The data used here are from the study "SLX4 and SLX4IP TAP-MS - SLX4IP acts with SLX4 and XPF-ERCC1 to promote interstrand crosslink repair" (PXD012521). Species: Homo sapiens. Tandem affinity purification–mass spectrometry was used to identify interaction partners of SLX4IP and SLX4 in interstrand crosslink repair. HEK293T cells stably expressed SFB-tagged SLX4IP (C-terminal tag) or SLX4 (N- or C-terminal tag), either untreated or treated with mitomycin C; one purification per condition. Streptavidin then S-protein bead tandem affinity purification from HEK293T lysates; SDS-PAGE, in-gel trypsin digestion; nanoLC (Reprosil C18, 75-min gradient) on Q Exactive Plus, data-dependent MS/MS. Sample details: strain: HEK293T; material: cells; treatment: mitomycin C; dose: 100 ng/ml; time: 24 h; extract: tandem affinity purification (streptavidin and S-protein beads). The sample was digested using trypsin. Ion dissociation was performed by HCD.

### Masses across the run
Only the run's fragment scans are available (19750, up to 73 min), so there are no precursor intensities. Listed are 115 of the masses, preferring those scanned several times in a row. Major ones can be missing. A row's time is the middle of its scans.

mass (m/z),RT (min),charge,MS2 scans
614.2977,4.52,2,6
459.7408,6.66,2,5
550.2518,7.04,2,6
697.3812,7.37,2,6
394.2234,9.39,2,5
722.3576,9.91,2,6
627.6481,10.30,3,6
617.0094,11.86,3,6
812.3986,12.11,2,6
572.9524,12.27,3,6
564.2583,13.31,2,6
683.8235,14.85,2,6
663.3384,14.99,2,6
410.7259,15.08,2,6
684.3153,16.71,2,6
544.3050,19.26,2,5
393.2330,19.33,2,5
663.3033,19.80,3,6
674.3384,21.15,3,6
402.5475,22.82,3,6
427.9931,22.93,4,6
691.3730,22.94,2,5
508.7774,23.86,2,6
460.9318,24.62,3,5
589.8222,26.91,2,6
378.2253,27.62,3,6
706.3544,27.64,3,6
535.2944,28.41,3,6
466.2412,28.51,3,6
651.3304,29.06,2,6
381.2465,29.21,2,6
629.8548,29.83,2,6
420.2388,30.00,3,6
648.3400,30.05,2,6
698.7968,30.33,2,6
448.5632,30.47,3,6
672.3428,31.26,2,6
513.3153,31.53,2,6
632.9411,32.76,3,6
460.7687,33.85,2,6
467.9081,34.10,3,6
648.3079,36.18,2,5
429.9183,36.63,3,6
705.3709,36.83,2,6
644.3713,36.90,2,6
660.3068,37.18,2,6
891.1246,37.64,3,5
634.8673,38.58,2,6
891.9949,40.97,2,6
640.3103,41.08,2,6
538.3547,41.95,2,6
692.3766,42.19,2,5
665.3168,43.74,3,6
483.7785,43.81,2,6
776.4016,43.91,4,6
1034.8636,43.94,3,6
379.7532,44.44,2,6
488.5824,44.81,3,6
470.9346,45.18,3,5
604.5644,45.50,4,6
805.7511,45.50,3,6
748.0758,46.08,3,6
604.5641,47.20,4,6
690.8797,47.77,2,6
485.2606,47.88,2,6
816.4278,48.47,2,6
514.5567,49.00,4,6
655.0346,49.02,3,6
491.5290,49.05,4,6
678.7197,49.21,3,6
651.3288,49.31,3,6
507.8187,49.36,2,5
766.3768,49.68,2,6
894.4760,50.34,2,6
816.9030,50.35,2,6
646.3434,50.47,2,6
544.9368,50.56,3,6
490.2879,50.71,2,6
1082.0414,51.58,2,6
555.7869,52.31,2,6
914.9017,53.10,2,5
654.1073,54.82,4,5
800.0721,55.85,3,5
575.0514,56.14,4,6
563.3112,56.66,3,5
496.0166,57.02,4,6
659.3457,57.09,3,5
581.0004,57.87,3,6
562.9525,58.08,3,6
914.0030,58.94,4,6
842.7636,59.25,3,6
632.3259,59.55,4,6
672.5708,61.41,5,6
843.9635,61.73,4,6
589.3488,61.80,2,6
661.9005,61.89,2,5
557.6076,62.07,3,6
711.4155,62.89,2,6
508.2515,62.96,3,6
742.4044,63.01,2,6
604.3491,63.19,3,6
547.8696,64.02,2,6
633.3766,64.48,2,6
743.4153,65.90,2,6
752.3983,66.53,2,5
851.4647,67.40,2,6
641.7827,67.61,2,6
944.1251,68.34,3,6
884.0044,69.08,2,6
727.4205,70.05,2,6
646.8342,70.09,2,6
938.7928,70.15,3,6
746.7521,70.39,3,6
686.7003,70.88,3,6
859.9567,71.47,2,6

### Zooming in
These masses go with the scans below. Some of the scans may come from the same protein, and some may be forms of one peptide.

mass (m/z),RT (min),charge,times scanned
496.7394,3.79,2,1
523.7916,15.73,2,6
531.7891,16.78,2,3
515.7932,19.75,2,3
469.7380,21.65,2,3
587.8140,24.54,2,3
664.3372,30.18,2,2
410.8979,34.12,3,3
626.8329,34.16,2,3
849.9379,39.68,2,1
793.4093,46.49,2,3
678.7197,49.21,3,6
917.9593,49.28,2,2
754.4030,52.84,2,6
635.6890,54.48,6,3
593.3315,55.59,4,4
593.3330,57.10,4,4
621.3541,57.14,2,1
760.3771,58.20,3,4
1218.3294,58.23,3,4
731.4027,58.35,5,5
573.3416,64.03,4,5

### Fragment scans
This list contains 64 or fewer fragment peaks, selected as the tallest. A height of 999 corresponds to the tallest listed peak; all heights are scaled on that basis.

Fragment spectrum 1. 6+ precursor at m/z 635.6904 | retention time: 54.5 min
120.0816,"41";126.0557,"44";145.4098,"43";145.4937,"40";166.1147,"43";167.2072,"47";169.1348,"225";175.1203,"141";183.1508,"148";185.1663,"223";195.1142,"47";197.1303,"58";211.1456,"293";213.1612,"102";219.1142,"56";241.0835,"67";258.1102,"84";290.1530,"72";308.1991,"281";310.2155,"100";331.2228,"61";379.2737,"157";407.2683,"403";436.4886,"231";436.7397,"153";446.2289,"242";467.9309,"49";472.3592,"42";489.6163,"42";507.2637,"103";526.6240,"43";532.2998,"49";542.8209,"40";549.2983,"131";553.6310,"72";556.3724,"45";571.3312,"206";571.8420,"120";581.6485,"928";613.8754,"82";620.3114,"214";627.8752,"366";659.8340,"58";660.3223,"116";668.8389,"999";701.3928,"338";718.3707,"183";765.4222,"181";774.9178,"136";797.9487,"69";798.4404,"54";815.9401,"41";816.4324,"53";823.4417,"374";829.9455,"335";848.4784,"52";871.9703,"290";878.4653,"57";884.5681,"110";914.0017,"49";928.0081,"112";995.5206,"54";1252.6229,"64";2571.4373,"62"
Annotation: 175.1203 = y1 +R, 331.2228 = y2 +R, 166.1147 = y2^2, 507.2637 = y8^2, 620.3114 = y10^2 +PE, 668.8389 = y11^2 +P, 446.2289 = y11^3, 718.3707 = y12^2 +V, 774.9178 = y13^2 +L, 823.4417 = y14^2 +P, 549.2983 = y14^3, 871.9703 = y15^2 +P, 581.6485 = y15^3, 213.1612 = b2 +LV, 310.2155 = b3 +P, 407.2683 = b4 +P, 659.8340 = y11-H2O^2, 660.3223 = y11-NH3^2, 185.1663 = a2, 379.2737 = a4, 169.1348 = int VP-CO, 183.1508 = int PL-CO, 195.1142 = int PP, 197.1303 = int VP, 211.1456 = int PL, 258.1102 = int QE, 308.1991 = int PPL
Best match: LVPPLVPQRPAQGLM(ox)QEPVPPLVPPEHSELSERR
Confidence: 0.90
Runners-up: none found

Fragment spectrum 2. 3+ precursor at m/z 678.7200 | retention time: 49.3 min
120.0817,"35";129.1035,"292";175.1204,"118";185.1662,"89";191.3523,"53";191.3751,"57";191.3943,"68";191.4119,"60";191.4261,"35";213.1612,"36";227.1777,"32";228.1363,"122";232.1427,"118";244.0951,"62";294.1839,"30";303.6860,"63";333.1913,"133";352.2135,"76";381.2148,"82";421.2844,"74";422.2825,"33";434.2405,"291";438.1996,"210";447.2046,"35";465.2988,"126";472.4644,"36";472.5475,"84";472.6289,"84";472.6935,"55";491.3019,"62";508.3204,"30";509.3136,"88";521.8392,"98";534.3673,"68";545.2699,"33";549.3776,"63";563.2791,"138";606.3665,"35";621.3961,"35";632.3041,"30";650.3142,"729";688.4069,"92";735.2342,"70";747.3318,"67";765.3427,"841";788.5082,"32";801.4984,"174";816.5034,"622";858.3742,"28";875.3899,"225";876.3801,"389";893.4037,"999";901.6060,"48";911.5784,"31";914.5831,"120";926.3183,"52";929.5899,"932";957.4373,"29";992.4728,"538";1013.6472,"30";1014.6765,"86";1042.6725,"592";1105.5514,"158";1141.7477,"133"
Annotation: 175.1204 = y1 +R, 232.1427 = y2 +G, 333.1913 = y3 +T, 434.2405 = y4 +T, 563.2791 = y5 +E, 650.3142 = y6 +S, 765.3427 = y7 +D, 893.4037 = y8 +Q, 447.2046 = y8^2, 992.4728 = y9 +V, 1105.5514 = y10 +L, 422.2825 = b4, 509.3136 = b5 +S, 606.3665 = b6 +P, 303.6860 = b6^2, 352.2135 = b7^2 +P, 816.5034 = b8 +L, 929.5899 = b9 +L, 465.2988 = b9^2, 1042.6725 = b10 +L, 521.8392 = b10^2, 1141.7477 = b11 +V, 545.2699 = y5-H2O, 632.3041 = y6-H2O, 747.3318 = y7-H2O, 875.3899 = y8-H2O, 876.3801 = y8-NH3, 438.1996 = y8-H2O^2, 491.3019 = b5-H2O, 911.5784 = b9-H2O, 788.5082 = a8, 1014.6765 = a10, 185.1662 = int LV-CO, 213.1612 = int LV, 227.1777 = int LL, 228.1363 = int VQ, 244.0951 = int QD, 294.1839 = int PPV, 381.2148 = int PPVS, 421.2844 = int PPLL, 534.3673 = int PPLLL
Best match: KPPVSPPLLLVQDSETTGR
Confidence: 0.99
Runners-up: none found

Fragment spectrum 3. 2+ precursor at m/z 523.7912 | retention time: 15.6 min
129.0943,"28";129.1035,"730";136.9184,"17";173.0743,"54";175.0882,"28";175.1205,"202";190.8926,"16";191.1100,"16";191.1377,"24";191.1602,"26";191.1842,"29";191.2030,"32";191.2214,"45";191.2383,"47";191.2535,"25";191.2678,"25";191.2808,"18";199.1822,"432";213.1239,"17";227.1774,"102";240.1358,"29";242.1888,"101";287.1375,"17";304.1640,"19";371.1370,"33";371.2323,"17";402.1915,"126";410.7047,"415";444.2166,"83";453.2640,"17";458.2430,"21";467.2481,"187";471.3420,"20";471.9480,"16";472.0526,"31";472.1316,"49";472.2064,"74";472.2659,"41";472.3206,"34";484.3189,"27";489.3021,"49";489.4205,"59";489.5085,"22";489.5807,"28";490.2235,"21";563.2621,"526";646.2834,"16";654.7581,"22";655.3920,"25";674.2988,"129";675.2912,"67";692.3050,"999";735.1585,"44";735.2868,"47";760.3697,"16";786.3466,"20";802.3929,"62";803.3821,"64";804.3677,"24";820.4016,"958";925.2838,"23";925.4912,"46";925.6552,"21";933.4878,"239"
Annotation: 175.1205 = y1 +R, 304.1640 = y2 +E, 563.2621 = y4 +GW(ox), 692.3050 = y5 +E, 820.4016 = y6 +K, 410.7047 = y6^2, 933.4878 = y7 +L, 467.2481 = y7^2, 227.1774 = b2 +IL, 484.3189 = b4 +KE, 287.1375 = y2-NH3, 674.2988 = y5-H2O, 802.3929 = y6-H2O, 803.3821 = y6-NH3, 402.1915 = y6-NH3^2, 458.2430 = y7-H2O^2, 199.1822 = a2, 242.1888 = int LK, 371.2323 = int LKE
Best match: ILKEGW(ox)ER
Confidence: 0.75
Runners-up: none found

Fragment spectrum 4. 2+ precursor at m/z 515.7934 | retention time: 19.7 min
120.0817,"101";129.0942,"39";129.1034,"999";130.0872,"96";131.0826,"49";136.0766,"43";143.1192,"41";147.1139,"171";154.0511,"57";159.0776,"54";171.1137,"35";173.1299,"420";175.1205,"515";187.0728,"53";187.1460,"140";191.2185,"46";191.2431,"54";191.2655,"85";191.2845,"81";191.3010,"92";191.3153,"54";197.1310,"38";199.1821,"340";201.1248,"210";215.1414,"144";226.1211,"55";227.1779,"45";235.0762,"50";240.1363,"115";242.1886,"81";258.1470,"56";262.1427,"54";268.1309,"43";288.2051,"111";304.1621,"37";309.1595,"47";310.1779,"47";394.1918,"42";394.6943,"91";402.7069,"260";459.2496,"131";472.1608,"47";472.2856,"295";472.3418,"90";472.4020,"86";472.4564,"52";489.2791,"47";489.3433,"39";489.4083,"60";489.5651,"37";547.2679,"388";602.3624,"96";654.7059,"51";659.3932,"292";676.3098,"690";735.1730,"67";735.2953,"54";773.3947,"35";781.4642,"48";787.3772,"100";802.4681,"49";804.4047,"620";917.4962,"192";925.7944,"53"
Annotation: 175.1205 = y1 +R, 304.1621 = y2 +E, 547.2679 = y4 +GW, 676.3098 = y5 +E, 804.4047 = y6 +K, 402.7069 = y6^2, 917.4962 = y7 +L, 459.2496 = y7^2, 227.1779 = b2 +IL, 787.3772 = y6-NH3, 394.1918 = y6-NH3^2, 199.1821 = a2
Best match: ILKEGWER
Confidence: 0.99
Runners-up: none found

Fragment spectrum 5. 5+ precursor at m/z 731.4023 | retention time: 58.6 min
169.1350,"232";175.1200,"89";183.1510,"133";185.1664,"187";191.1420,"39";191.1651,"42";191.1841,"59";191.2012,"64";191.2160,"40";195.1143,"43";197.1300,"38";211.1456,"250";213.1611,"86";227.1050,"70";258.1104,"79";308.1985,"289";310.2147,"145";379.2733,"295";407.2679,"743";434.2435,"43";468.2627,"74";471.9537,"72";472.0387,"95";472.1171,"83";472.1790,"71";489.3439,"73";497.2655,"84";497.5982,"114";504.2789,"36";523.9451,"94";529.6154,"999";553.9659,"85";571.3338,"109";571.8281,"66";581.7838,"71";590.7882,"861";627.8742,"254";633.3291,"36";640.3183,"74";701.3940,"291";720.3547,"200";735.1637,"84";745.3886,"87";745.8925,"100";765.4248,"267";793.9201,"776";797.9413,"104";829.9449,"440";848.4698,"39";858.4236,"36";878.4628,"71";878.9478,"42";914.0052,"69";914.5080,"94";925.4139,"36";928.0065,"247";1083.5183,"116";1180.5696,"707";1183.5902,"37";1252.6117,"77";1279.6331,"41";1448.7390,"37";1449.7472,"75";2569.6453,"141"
Relative to scan 1, the neutral mass is about 156.12 Da lighter. Recurring here: scan 1's b2, b3, b4 and y1. Moved by the same mass, divided by the ion's charge: that scan's y11^2 to 590.7882 (y10^2 here), y12^2 to 640.3183 (y11^2 here), y14^2 to 745.3886 (y13^2 here), y14^3 to 497.2655 (y13^3 here), y15^2 to 793.9201 (y14^2 here).
Annotation: 175.1200 = y1 +R, 504.2789 = y4 +LSE, 633.3291 = y5 +E, 720.3547 = y6 +S, 1083.5183 = y9 +PEH, 1180.5696 = y10 +P, 590.7882 = y10^2, 1279.6331 = y11 +V, 640.3183 = y11^2, 745.3886 = y13^2 +PL, 497.2655 = y13^3, 793.9201 = y14^2 +P, 529.6154 = y14^3, 213.1611 = b2 +LV, 310.2147 = b3 +P, 407.2679 = b4 +P, 581.7838 = y10-H2O^2, 185.1664 = a2, 379.2733 = a4, 914.0052 = precursor^4, 169.1350 = int VP-CO, 183.1510 = int PL-CO, 195.1143 = int PP, 197.1300 = int VP, 211.1456 = int PL, 227.1050 = int EP, 258.1104 = int QE, 308.1985 = int PPL, 497.5982 = y13^3 M+1, 745.8925 = y13^2 M+1
Best match: LVPPLVPQRPAQGLM(ox)QEPVPPLVPPEHSELSER
Confidence: 0.90
Runners-up: none found

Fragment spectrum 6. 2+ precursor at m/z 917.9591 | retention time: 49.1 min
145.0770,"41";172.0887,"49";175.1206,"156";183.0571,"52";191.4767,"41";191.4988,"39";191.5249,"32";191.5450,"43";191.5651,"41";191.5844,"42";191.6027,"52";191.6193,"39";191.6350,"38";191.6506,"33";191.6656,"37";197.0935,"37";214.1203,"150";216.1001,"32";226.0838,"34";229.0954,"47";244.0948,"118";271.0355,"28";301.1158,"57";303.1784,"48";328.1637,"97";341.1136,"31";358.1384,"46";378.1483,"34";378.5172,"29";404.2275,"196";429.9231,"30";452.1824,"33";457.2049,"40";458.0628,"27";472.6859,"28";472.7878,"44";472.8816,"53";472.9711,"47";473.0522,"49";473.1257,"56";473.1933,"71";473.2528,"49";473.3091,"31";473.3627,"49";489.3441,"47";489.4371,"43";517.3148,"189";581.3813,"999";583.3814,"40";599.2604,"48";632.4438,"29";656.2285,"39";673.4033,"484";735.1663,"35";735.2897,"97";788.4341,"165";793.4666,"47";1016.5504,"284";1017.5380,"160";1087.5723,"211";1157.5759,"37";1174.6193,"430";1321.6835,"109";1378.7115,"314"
Annotation: 175.1206 = y1 +R, 303.1784 = y2 +Q, 404.2275 = y3 +T, 517.3148 = y4 +L, 673.4033 = y6 +GV, 788.4341 = y7 +D, 1016.5504 = y9 +VE, 1087.5723 = y10 +A, 1174.6193 = y11 +S, 1321.6835 = y12 +F, 1378.7115 = y13 +G, 214.1203 = b2 +VN, 328.1637 = b3 +N, 457.2049 = b4 +E, 1157.5759 = y11-NH3, 197.0935 = b2-NH3, 216.1001 = int NE-CO, 226.0838 = int NE-H2O, 229.0954 = int NN, 244.0948 = int NE, 301.1158 = int NEG, 358.1384 = int NNE
Best match: VNNEGFSAVEDGVLTQR
Confidence: 0.99
Runners-up: none found

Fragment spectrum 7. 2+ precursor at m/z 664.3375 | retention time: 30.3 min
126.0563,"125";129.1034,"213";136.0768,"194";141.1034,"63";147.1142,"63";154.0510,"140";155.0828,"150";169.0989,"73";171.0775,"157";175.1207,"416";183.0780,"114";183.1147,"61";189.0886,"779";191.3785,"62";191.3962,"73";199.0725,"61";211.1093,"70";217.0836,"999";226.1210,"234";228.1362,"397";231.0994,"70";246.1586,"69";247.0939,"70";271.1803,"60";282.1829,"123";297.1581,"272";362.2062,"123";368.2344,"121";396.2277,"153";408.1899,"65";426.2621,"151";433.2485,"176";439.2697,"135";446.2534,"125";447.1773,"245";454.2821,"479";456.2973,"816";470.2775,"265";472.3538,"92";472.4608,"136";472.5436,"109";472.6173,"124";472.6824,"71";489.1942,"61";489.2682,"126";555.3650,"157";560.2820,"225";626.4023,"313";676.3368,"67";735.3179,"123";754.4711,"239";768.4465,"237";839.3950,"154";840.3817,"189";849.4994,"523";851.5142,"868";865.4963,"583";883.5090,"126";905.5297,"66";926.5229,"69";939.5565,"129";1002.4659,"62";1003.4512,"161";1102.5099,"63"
Annotation: 175.1207 = y1 +R, 456.2973 = y4 +PAL, 555.3650 = y5 +V, 626.4023 = y6 +A, 754.4711 = y8 +GA, 851.5142 = y9 +P, 426.2621 = y9^2, 217.0836 = b2 +SE, 271.1803 = y2-NH3, 439.2697 = y4-NH3, 199.0725 = b2-H2O, 189.0886 = a2, 226.1210 = int PGA, 282.1829 = int PAL, 297.1581 = int PGAA, 396.2277 = int PGAAV
Best match: SEMEPGAAVPALR
Confidence: 0.90
Runners-up: none found

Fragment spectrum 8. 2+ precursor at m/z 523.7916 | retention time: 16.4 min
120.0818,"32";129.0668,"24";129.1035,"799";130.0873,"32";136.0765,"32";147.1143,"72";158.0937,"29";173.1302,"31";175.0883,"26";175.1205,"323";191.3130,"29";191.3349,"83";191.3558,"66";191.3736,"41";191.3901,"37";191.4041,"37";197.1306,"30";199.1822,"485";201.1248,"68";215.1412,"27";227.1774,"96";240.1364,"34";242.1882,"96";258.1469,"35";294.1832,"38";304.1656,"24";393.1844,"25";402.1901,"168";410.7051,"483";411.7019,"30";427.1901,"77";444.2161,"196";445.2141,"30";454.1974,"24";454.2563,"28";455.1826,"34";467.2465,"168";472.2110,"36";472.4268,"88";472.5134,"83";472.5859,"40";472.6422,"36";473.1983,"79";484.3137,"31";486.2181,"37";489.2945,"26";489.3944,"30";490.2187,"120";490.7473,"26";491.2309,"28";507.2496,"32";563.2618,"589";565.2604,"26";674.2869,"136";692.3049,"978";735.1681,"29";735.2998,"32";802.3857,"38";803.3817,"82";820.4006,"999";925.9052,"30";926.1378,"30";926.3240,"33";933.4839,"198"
Compared with scan 4, this peptide measures about 16.00 Da heavier. Shared peaks include that scan's b2, y1 and y2. Moved by the same mass, divided by the ion's charge: scan 4's y4 to 563.2618, y5 to 692.3049, y6 to 820.4006, y6^2 to 410.7051, y7 to 933.4839.
Annotation: 175.1205 = y1 +R, 304.1656 = y2 +E, 563.2618 = y4 +GW(ox), 692.3049 = y5 +E, 820.4006 = y6 +K, 410.7051 = y6^2, 933.4839 = y7 +L, 467.2465 = y7^2, 227.1774 = b2 +IL, 484.3137 = b4 +KE, 158.0937 = y1-NH3, 802.3857 = y6-H2O, 803.3817 = y6-NH3, 402.1901 = y6-NH3^2, 199.1822 = a2, 240.1364 = int KE-H2O, 242.1882 = int LK, 258.1469 = int KE
Best match: ILKEGW(ox)ER
Confidence: 0.75
Runners-up: none found

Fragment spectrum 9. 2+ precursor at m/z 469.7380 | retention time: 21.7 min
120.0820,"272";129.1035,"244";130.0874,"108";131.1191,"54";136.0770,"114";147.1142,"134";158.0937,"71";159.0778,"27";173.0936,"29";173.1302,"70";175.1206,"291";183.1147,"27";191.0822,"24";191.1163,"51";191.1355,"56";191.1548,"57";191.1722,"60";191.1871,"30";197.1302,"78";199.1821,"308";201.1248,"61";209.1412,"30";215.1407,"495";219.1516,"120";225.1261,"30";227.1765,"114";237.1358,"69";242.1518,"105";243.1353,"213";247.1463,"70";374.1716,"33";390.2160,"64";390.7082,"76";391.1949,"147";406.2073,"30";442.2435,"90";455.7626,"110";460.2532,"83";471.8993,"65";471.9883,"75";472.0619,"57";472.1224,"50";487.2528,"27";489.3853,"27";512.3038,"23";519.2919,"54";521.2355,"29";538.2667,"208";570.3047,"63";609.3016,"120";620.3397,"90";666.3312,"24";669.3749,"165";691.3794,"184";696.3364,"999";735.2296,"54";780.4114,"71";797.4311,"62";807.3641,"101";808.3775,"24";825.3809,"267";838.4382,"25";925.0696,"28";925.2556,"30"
Annotation: 175.1206 = y1 +R, 391.1949 = y3 +SE, 538.2667 = y4 +F, 609.3016 = y5 +A, 696.3364 = y6 +S, 825.3809 = y7 +E, 243.1353 = b2 +LE, 158.0937 = y1-NH3, 374.1716 = y3-NH3, 521.2355 = y4-NH3, 807.3641 = y7-H2O, 225.1261 = b2-H2O, 215.1407 = a2, 159.0778 = int SA, 120.0820 = F immonium
Best match: LESAFSER
Confidence: 0.99
Runners-up: none found

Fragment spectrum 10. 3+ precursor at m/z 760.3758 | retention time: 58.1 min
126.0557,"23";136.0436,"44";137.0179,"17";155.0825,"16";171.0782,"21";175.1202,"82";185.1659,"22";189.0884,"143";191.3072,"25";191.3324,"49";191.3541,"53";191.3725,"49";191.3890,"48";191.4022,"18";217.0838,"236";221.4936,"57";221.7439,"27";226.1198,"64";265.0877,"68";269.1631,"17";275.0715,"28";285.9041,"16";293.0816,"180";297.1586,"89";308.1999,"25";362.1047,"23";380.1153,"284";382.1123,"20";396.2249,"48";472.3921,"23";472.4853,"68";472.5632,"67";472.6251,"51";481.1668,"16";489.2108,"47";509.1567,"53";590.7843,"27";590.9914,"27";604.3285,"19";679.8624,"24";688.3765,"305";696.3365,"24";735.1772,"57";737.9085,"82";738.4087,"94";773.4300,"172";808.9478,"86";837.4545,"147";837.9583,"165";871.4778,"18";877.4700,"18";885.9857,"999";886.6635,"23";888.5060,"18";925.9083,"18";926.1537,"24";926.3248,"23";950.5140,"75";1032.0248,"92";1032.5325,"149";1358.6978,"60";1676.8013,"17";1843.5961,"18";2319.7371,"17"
Annotation: 175.1202 = y1 +R, 696.3365 = y6, 604.3285 = y10^2, 688.3765 = y12^2 +PA, 737.9085 = y13^2 +V, 773.4300 = y14^2 +A, 808.9478 = y15^2 +A, 837.4545 = y16^2 +G, 885.9857 = y17^2 +P, 950.5140 = y18^2 +E, 1032.0248 = y19^2 +M(diox), 217.0838 = b2 +SE, 380.1153 = b3 +M(diox), 509.1567 = b4 +E, 679.8624 = y12-NH3^2, 877.4700 = y17-NH3^2, 362.1047 = b3-H2O, 189.0884 = a2, 481.1668 = a4, 155.0825 = int PG, 226.1198 = int PGA, 265.0877 = int EM(diox)-CO, 275.0715 = int EM(diox)-H2O, 293.0816 = int EM(diox), 297.1586 = int PGAA, 396.2249 = int PGAAV, 738.4087 = y13^2 M+1, 837.9583 = y16^2 M+1, 1032.5325 = y19^2 M+1
Best match: SEM(diox)EPGAAVPALRLESAFSER
Confidence: 0.90
Runners-up: none found

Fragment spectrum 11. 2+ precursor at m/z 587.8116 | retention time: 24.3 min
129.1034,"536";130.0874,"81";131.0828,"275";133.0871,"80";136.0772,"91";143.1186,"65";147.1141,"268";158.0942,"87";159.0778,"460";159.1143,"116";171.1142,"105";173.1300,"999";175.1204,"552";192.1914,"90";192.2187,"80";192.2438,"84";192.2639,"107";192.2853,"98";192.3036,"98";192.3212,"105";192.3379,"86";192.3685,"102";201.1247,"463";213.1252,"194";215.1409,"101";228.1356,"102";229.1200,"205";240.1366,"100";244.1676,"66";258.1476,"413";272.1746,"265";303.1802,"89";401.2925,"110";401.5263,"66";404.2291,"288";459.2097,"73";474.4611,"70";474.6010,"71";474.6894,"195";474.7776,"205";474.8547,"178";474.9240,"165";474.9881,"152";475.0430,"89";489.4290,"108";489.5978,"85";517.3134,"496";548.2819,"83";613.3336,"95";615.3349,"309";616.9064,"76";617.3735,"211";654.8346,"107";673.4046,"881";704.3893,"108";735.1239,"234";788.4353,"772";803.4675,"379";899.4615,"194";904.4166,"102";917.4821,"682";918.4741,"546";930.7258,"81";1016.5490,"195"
Compared with scan 6, this peptide measures about 660.30 Da lighter. Recurring here: that scan's y1, y2, y3, y4, y6, y7 and y9.
Annotation: 175.1204 = y1 +R, 303.1802 = y2 +Q, 404.2291 = y3 +T, 517.3134 = y4 +L, 673.4046 = y6 +GV, 788.4353 = y7 +D, 917.4821 = y8 +E, 1016.5490 = y9 +V, 159.0778 = b2 +SA, 258.1476 = b3 +V, 158.0942 = y1-NH3, 899.4615 = y8-H2O, 240.1366 = b3-H2O, 131.0828 = a2
Best match: SAVEDGVLTQR
Confidence: 0.99
Runners-up: none found

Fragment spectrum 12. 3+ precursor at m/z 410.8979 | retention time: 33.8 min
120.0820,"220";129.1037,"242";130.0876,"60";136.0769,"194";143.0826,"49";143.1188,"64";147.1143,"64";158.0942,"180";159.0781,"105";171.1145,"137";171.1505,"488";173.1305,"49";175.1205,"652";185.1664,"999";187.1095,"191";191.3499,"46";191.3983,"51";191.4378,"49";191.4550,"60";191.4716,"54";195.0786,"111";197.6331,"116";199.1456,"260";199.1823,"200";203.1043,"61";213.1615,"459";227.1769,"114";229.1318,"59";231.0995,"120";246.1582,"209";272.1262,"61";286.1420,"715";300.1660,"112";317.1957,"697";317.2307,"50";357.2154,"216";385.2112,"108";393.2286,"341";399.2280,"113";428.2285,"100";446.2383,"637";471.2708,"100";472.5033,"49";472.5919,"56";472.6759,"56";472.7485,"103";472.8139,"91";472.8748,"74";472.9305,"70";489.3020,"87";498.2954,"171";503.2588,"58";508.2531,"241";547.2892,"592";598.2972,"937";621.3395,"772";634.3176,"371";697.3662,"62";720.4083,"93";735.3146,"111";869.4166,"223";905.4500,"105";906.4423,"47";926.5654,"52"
Annotation: 175.1205 = y1 +R, 246.1582 = y2 +A, 317.1957 = y3 +A, 446.2383 = y4 +E, 547.2892 = y5 +T, 634.3176 = y6 +S, 905.4500 = y9 +GDV, 213.1615 = b2 +VL, 498.2954 = b5 +LGD, 158.0942 = y1-NH3, 229.1318 = y2-NH3, 300.1660 = y3-NH3, 428.2285 = y4-H2O, 185.1664 = a2, 143.0826 = int AA, 143.1188 = int LG-CO, 171.1145 = int LG, 187.1095 = int VS, 199.1823 = int LL-CO, 203.1043 = int TE-CO, 227.1769 = int LL, 231.0995 = int TE, 272.1262 = int GDV, 286.1420 = int LGD, 385.2112 = int LGDV, 399.2280 = int LLGD
Best match: VLLGDVSTEAAR
Confidence: 0.99
Runners-up: none found

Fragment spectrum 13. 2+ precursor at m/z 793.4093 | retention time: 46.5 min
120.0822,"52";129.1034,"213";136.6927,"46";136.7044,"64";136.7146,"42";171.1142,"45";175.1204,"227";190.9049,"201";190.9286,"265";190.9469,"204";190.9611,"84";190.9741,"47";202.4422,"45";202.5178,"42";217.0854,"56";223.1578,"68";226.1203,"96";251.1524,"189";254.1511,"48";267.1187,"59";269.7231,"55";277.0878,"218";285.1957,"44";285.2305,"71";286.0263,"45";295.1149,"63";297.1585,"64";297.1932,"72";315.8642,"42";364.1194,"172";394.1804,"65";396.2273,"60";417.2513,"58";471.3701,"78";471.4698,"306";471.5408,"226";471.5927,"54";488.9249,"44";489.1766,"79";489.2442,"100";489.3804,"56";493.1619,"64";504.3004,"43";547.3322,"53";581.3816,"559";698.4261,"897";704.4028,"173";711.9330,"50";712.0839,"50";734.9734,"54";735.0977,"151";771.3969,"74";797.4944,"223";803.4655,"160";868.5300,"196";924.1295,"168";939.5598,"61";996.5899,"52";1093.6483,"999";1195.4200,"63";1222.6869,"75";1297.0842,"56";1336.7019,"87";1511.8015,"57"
Annotation: 417.2513 = y3 +RLE, 698.4261 = y6 +PAL, 797.4944 = y7 +V, 868.5300 = y8 +A, 939.5598 = y9 +A, 996.5899 = y10 +G, 1093.6483 = y11 +P, 547.3322 = y11^2, 1222.6869 = y12 +E, 217.0854 = b2 +SE, 364.1194 = b3 +M(ox), 493.1619 = b4 +E, 226.1203 = int PGA, 297.1585 = int PGAA, 396.2273 = int PGAAV
Best match: SEM(ox)EPGAAVPALRLE
Confidence: 0.99
Runners-up: none found

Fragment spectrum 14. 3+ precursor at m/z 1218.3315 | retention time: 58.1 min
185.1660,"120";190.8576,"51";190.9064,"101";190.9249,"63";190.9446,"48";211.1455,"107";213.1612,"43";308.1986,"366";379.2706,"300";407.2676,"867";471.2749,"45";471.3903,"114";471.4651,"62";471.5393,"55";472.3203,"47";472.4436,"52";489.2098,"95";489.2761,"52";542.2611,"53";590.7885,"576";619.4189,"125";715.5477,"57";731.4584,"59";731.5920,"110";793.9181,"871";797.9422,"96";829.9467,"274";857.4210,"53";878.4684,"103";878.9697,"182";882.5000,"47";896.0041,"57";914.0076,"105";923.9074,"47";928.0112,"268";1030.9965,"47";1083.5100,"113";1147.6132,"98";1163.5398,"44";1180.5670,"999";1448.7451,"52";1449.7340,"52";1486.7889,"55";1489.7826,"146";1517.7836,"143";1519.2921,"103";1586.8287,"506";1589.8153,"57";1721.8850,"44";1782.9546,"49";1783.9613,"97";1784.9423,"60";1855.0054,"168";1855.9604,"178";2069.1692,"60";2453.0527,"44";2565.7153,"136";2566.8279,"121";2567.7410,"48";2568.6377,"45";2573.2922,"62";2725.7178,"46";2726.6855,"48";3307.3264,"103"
Same neutral mass as scan 5, at another charge. Shared peaks include scan 5's b2, b4, y9, y10, y10^2 and y14^2.
Annotation: 857.4210 = y7, 1083.5100 = y9 +PE, 542.2611 = y9^2, 1180.5670 = y10 +P, 590.7885 = y10^2, 1489.7826 = y13 +PLV, 1586.8287 = y14 +P, 793.9181 = y14^2, 1782.9546 = y16 +PV, 1517.7836 = y27^2, 1147.6132 = y31^3, 213.1612 = b2 +LV, 407.2676 = b4 +PP, 619.4189 = b6 +LV, 1163.5398 = y10-NH3, 185.1660 = a2, 379.2706 = a4, 211.1455 = int PL, 308.1986 = int PPL, 1783.9613 = y16 M+1
Best match: LVPPLVPQRPAQGLM(ox)QEPVPPLVPPEHSELSER
Confidence: 0.90
Runners-up: none found

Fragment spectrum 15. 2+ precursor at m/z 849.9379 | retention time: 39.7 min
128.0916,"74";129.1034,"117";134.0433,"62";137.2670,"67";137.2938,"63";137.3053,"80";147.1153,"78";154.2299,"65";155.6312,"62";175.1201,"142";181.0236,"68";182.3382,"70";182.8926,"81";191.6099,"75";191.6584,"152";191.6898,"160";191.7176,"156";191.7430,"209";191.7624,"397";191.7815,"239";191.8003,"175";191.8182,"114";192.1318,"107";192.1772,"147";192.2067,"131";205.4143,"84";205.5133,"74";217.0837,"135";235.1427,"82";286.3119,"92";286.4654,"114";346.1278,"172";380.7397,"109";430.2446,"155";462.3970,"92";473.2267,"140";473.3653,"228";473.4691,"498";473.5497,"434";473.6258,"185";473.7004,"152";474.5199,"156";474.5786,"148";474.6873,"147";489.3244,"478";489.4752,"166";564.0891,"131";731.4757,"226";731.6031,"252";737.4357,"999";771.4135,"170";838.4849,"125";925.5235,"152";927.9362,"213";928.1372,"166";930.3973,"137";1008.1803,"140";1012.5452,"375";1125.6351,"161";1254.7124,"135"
Annotation: 175.1201 = y1 +R, 430.2446 = y4 +PAS, 737.4357 = y7 +PPL, 838.4849 = y8 +T, 925.5235 = y9 +S, 1012.5452 = y10 +S, 1125.6351 = y11 +L, 217.0837 = b2 +SE, 346.1278 = b3 +E
Best match: SEEVELSSTPPLPASR
Confidence: 0.99
Runners-up: none found

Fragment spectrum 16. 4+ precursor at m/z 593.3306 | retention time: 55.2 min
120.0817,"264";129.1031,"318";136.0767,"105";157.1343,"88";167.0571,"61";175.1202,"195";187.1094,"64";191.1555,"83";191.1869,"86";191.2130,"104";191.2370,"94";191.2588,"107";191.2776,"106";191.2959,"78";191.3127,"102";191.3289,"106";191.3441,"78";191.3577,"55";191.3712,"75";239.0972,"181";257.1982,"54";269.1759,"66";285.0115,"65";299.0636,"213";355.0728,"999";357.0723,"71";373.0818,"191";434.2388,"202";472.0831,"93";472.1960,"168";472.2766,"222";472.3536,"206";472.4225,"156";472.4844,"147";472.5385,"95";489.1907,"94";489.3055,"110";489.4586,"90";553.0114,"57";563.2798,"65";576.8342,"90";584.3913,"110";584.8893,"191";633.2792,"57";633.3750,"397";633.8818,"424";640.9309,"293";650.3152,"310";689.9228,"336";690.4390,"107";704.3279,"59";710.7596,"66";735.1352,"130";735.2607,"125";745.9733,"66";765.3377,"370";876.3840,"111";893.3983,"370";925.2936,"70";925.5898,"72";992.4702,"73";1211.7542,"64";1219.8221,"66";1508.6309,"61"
Compared with scan 2, this peptide measures about 336.16 Da heavier. Shared peaks include that scan's y1, y4, y5, y6, y7, y8 and y9. Moved by the same mass, divided by the ion's charge: that scan's b9^2 to 633.3750 (b11^2 here), b10^2 to 689.9228 (b12^2 here).
Annotation: 175.1202 = y1 +R, 434.2388 = y4 +TTG, 563.2798 = y5 +E, 650.3152 = y6 +S, 765.3377 = y7 +D, 893.3983 = y8 +Q, 992.4702 = y9 +V, 257.1982 = b2 +KK, 129.1031 = b2^2, 576.8342 = b10^2, 633.3750 = b11^2 +L, 689.9228 = b12^2 +L, 876.3840 = y8-NH3, 584.3913 = b11-H3PO4^2, 640.9309 = b12-H3PO4^2, 633.8818 = b11^2 M+1
Best match: KKKPPVS(ph)PPLLLVQDSETTGR
Confidence: 0.90
Runners-up: none found

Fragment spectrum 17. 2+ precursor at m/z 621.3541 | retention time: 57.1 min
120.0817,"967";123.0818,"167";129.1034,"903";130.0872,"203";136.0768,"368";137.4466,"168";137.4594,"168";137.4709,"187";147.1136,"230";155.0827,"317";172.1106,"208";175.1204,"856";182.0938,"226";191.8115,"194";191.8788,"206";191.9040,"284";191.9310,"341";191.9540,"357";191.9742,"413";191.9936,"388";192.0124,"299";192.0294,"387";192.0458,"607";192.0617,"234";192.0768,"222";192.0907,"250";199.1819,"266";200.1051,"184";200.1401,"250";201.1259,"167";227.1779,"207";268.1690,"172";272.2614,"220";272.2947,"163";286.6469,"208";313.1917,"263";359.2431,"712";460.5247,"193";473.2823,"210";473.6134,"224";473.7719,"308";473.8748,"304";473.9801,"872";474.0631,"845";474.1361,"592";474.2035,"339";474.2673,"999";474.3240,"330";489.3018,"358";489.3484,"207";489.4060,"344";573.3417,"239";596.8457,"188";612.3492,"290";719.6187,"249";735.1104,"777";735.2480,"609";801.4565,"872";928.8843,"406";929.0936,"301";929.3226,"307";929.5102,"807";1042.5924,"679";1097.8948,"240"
Annotation: 175.1204 = y1 +R, 359.2431 = y3 +LA, 474.2673 = y4 +D, 573.3417 = y5 +V, 801.4565 = y7 +DL, 929.5102 = y8 +Q, 1042.5924 = y9 +L, 200.1051 = b2 +QA, 313.1917 = b3 +L, 182.0938 = b2-H2O, 172.1106 = a2, 612.3492 = precursor-H2O^2
Best match: QALQDLVDLAR
Confidence: 0.99
Runners-up: none found

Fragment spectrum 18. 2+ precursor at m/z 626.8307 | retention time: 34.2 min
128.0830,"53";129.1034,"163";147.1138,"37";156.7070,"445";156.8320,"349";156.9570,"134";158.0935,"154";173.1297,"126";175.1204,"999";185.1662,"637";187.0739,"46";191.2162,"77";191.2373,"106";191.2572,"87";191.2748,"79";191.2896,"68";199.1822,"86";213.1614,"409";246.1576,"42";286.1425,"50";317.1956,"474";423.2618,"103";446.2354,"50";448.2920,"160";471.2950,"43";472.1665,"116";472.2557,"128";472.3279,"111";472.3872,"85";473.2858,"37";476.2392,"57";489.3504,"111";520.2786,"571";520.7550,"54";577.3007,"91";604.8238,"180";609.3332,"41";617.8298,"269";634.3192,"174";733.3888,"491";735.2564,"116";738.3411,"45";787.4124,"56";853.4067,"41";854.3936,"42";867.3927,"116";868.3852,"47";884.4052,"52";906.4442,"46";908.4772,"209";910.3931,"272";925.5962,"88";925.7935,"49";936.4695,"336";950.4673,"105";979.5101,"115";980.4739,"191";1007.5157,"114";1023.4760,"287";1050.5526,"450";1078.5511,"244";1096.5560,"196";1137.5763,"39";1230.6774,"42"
Compared with scan 12, this peptide measures about 21.97 Da heavier. Shared peaks include that scan's b2, y1, y2, y3, y4 and y6. Moved by the same mass: that scan's b5 to 520.2786.
Annotation: 175.1204 = y1 +R, 246.1576 = y2 +A, 317.1956 = y3 +A, 446.2354 = y4 +E, 634.3192 = y6 +ST, 733.3888 = y7 +V, 520.7550 = y10^2 +LGD(na), 577.3007 = y11^2 +L, 213.1614 = b2 +VL, 520.2786 = b5 +LGD(na), 936.4695 = b9, 1007.5157 = b10 +A, 1078.5511 = b11 +A, 158.0935 = y1-NH3, 910.3931 = y9-NH3, 1023.4760 = y10-NH3, 185.1662 = a2, 908.4772 = a9, 979.5101 = a10, 1050.5526 = a11, 617.8298 = precursor-H2O^2
Best match: VLLGDVSTEAAR and a sodium ion in place of a proton (+21.982 Da), position not fixed by the fragments
Confidence: 0.90
Runners-up: none found

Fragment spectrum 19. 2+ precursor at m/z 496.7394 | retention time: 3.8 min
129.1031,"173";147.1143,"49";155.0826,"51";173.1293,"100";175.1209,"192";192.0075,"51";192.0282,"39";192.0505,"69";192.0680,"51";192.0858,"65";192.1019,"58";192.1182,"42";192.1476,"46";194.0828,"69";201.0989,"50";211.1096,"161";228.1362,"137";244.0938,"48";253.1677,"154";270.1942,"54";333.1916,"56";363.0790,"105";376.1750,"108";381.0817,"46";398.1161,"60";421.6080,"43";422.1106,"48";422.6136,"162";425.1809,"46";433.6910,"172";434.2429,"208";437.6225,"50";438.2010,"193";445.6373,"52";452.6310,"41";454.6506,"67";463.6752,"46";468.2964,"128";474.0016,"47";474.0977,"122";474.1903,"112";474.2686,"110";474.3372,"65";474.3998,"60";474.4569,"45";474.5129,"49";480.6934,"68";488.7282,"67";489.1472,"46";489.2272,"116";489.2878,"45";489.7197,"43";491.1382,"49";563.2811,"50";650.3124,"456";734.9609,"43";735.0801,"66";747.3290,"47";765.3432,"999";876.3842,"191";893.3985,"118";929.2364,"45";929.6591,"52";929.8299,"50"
Compared with scan 2, this peptide measures about 1041.67 Da lighter. Recurring here: scan 2's y1, y3, y4, y5, y6, y7 and y8.
Annotation: 175.1209 = y1 +R, 333.1916 = y3 +TG, 434.2429 = y4 +T, 563.2811 = y5 +E, 650.3124 = y6 +S, 765.3432 = y7 +D, 893.3985 = y8 +Q, 228.1362 = b2 +VQ, 747.3290 = y7-H2O, 876.3842 = y8-NH3, 438.2010 = y8-H2O^2, 211.1096 = b2-NH3, 244.0938 = int QD
Best match: VQDSETTGR
Confidence: 0.99
Runners-up: none found

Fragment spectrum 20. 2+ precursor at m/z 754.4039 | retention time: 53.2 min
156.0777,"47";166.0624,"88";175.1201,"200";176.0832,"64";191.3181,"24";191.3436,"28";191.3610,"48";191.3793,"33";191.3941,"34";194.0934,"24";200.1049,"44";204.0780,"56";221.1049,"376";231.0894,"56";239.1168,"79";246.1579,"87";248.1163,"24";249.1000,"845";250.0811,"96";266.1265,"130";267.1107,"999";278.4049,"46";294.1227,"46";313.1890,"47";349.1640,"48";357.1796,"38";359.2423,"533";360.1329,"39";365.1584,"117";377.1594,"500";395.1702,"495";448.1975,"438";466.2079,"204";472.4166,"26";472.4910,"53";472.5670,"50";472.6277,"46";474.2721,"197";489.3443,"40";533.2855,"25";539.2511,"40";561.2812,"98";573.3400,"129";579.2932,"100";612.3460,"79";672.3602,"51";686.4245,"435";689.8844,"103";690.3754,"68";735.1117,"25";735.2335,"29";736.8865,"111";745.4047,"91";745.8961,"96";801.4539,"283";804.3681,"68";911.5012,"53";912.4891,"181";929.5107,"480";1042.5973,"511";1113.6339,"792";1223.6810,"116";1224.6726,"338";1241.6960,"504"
Compared with scan 17, this peptide measures about 266.10 Da heavier. Shared peaks include that scan's y1, y3, y4, y5, y7, y8 and y9. Shifted by that mass: that scan's b2 to 466.2079 (b4 here), b3 to 579.2932 (b5 here).
Annotation: 175.1201 = y1 +R, 246.1579 = y2 +A, 359.2423 = y3 +L, 474.2721 = y4 +D, 573.3400 = y5 +V, 686.4245 = y6 +L, 801.4539 = y7 +D, 929.5107 = y8 +Q, 1042.5973 = y9 +L, 1113.6339 = y10 +A, 1241.6960 = y11 +Q, 689.8844 = y12^2 +H, 267.1107 = b2 +EH, 395.1702 = b3 +Q, 466.2079 = b4 +A, 579.2932 = b5 +L, 911.5012 = y8-H2O, 912.4891 = y8-NH3, 1223.6810 = y11-H2O, 1224.6726 = y11-NH3, 612.3460 = y11-H2O^2, 249.1000 = b2-H2O, 377.1594 = b3-H2O, 448.1975 = b4-H2O, 561.2812 = b5-H2O, 804.3681 = b7-H2O, 239.1168 = a2, 745.8961 = precursor-NH3^2, 200.1049 = int QA, 266.1265 = int HQ, 313.1890 = int QAL, 357.1796 = int LQD
Best match: EHQALQDLVDLAR
Confidence: 0.99
Runners-up: none found

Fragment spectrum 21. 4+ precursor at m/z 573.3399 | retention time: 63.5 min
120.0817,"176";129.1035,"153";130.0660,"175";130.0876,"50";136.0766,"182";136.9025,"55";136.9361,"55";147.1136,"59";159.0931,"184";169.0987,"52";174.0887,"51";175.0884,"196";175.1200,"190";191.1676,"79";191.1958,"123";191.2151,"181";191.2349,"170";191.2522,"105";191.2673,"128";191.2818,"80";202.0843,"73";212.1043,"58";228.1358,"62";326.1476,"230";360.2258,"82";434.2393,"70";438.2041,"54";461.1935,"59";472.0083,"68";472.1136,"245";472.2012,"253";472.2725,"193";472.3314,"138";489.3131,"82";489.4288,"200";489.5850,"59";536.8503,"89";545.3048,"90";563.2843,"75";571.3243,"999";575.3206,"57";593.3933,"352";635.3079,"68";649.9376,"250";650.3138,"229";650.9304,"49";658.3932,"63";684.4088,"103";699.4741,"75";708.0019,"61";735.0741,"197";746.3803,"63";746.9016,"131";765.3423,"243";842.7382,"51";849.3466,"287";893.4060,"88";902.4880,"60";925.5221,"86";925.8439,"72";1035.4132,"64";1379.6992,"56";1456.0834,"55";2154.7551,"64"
Compared with scan 16, this peptide measures about 79.96 Da lighter. Shared peaks include that scan's b2^2, y1, y4, y5, y6, y7 and y8. Moved by the same mass, divided by the ion's charge: that scan's b10^2 to 536.8503, b11^2 to 593.3933, b12^2 to 649.9376.
Annotation: 175.1200 = y1 +R, 434.2393 = y4 +TTG, 563.2843 = y5 +E, 650.3138 = y6 +S, 765.3423 = y7 +D, 893.4060 = y8 +Q, 129.1035 = b2^2 +KK, 536.8503 = b10^2, 593.3933 = b11^2 +L, 649.9376 = b12^2 +L, 699.4741 = b13^2 +V, 438.2041 = y8-H2O^2, 575.3206 = int PPVSPP
Best match: KKKPPVSPPLLLVQDSETTGR
Confidence: 0.99
Runners-up: none found

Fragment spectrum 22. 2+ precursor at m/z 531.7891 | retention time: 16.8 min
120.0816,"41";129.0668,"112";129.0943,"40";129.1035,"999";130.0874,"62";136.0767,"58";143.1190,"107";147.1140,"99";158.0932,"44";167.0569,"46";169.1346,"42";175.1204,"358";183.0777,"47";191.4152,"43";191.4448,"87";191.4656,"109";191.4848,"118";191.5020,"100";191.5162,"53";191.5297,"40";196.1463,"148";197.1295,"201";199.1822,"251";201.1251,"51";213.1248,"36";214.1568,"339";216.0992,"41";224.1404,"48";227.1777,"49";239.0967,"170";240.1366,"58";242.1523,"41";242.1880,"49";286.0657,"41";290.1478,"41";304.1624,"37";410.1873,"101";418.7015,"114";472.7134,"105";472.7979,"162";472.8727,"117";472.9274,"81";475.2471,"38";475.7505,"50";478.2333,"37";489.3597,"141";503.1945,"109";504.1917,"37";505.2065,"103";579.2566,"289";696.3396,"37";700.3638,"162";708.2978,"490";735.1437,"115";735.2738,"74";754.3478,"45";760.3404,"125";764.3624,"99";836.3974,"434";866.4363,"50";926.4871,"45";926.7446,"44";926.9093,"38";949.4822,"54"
Relative to scan 4, the neutral mass is about 31.99 Da heavier. Recurring here: scan 4's b2, y1 and y2. Moved by the same mass, divided by the ion's charge: that scan's y4 to 579.2566, y5 to 708.2978, y6 to 836.3974, y6^2 to 418.7015, y7 to 949.4822.
Annotation: 175.1204 = y1 +R, 304.1624 = y2 +E, 579.2566 = y4 +GW(diox), 708.2978 = y5 +E, 836.3974 = y6 +K, 418.7015 = y6^2, 949.4822 = y7 +L, 475.2471 = y7^2, 227.1777 = b2 +IL, 158.0932 = y1-NH3, 505.2065 = y3-NH3, 410.1873 = y6-NH3^2, 199.1822 = a2
Best match: ILKEGW(diox)ER
Confidence: 0.90
Runners-up: none found

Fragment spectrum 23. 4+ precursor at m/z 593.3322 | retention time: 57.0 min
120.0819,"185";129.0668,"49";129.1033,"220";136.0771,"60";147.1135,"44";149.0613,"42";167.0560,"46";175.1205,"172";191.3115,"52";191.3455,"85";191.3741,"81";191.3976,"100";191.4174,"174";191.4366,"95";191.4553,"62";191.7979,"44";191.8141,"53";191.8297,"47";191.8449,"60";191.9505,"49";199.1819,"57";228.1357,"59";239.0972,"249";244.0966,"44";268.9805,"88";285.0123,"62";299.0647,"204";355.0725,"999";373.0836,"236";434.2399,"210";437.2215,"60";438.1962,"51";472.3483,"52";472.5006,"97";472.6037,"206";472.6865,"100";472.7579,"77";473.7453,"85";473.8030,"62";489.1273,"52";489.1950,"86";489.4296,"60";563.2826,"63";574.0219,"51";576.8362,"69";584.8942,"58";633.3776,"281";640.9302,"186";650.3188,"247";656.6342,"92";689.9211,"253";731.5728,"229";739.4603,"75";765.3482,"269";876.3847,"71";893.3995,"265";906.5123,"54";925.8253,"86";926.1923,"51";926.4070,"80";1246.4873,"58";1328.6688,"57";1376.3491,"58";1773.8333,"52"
Same precursor as scan 16, but 2 min later. Shared peaks include scan 16's b11^2, b12^2, y1, y4, y5, y6, y7 and y8.
Annotation: 175.1205 = y1 +R, 434.2399 = y4 +TTG, 563.2826 = y5 +E, 650.3188 = y6 +S, 765.3482 = y7 +D, 893.3995 = y8 +Q, 129.1033 = b2^2 +KK, 576.8362 = b10^2, 633.3776 = b11^2 +L, 689.9211 = b12^2 +L, 739.4603 = b13^2 +V, 876.3847 = y8-NH3, 438.1962 = y8-H2O^2, 640.9302 = b12-H3PO4^2
Best match: KKKPPVS(ph)PPLLLVQDSETTGR
Confidence: 0.85
Runners-up: none found

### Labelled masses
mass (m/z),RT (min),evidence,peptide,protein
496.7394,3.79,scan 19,VQDSETTGR,SLX4
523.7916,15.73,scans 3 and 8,ILKEGW(ox)ER (uncertain),"SLX4, if the peptide is right"
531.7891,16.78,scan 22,ILKEGW(diox)ER,SLX4
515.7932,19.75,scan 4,ILKEGWER,SLX4
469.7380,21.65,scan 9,LESAFSER,SLX4
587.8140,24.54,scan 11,SAVEDGVLTQR,SLX4
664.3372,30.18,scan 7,SEMEPGAAVPALR,SLX4
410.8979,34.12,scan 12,VLLGDVSTEAAR,SLX4
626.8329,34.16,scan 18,"VLLGDVSTEAAR and a sodium ion in place of a proton (+21.982 Da), position not fixed by the fragments",SLX4
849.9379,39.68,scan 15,SEEVELSSTPPLPASR,SLX4
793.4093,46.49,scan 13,SEM(ox)EPGAAVPALRLE,SLX4
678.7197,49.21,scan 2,KPPVSPPLLLVQDSETTGR,SLX4
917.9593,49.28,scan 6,VNNEGFSAVEDGVLTQR,SLX4
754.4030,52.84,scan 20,EHQALQDLVDLAR,SLX4
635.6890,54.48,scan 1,LVPPLVPQRPAQGLM(ox)QEPVPPLVPPEHSELSERR,SLX4
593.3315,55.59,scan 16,KKKPPVS(ph)PPLLLVQDSETTGR,SLX4
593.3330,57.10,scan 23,KKKPPVS(ph)PPLLLVQDSETTGR,SLX4
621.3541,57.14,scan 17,QALQDLVDLAR,SLX4
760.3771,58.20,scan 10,SEM(diox)EPGAAVPALRLESAFSER,SLX4
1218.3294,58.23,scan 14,LVPPLVPQRPAQGLM(ox)QEPVPPLVPPEHSELSER,SLX4
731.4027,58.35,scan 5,LVPPLVPQRPAQGLM(ox)QEPVPPLVPPEHSELSER,SLX4
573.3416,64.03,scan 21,KKKPPVSPPLLLVQDSETTGR,SLX4

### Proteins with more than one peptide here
- Scans 1, 2, 4, 5, 6, 7, 9, 10, 11, 12, 13, 14, 15, 16, 17, 18, 19, 20, 21, 22 and 23: 16 peptides of Structure-specific endonuclease subunit SLX4 (SLX4, Q8IY92). These scans cover residues 430-450, 461-481, 492-515, 550-583, 608-620 and 721-749 of its 1834 residues. Scans 3 and 8 may belong here too.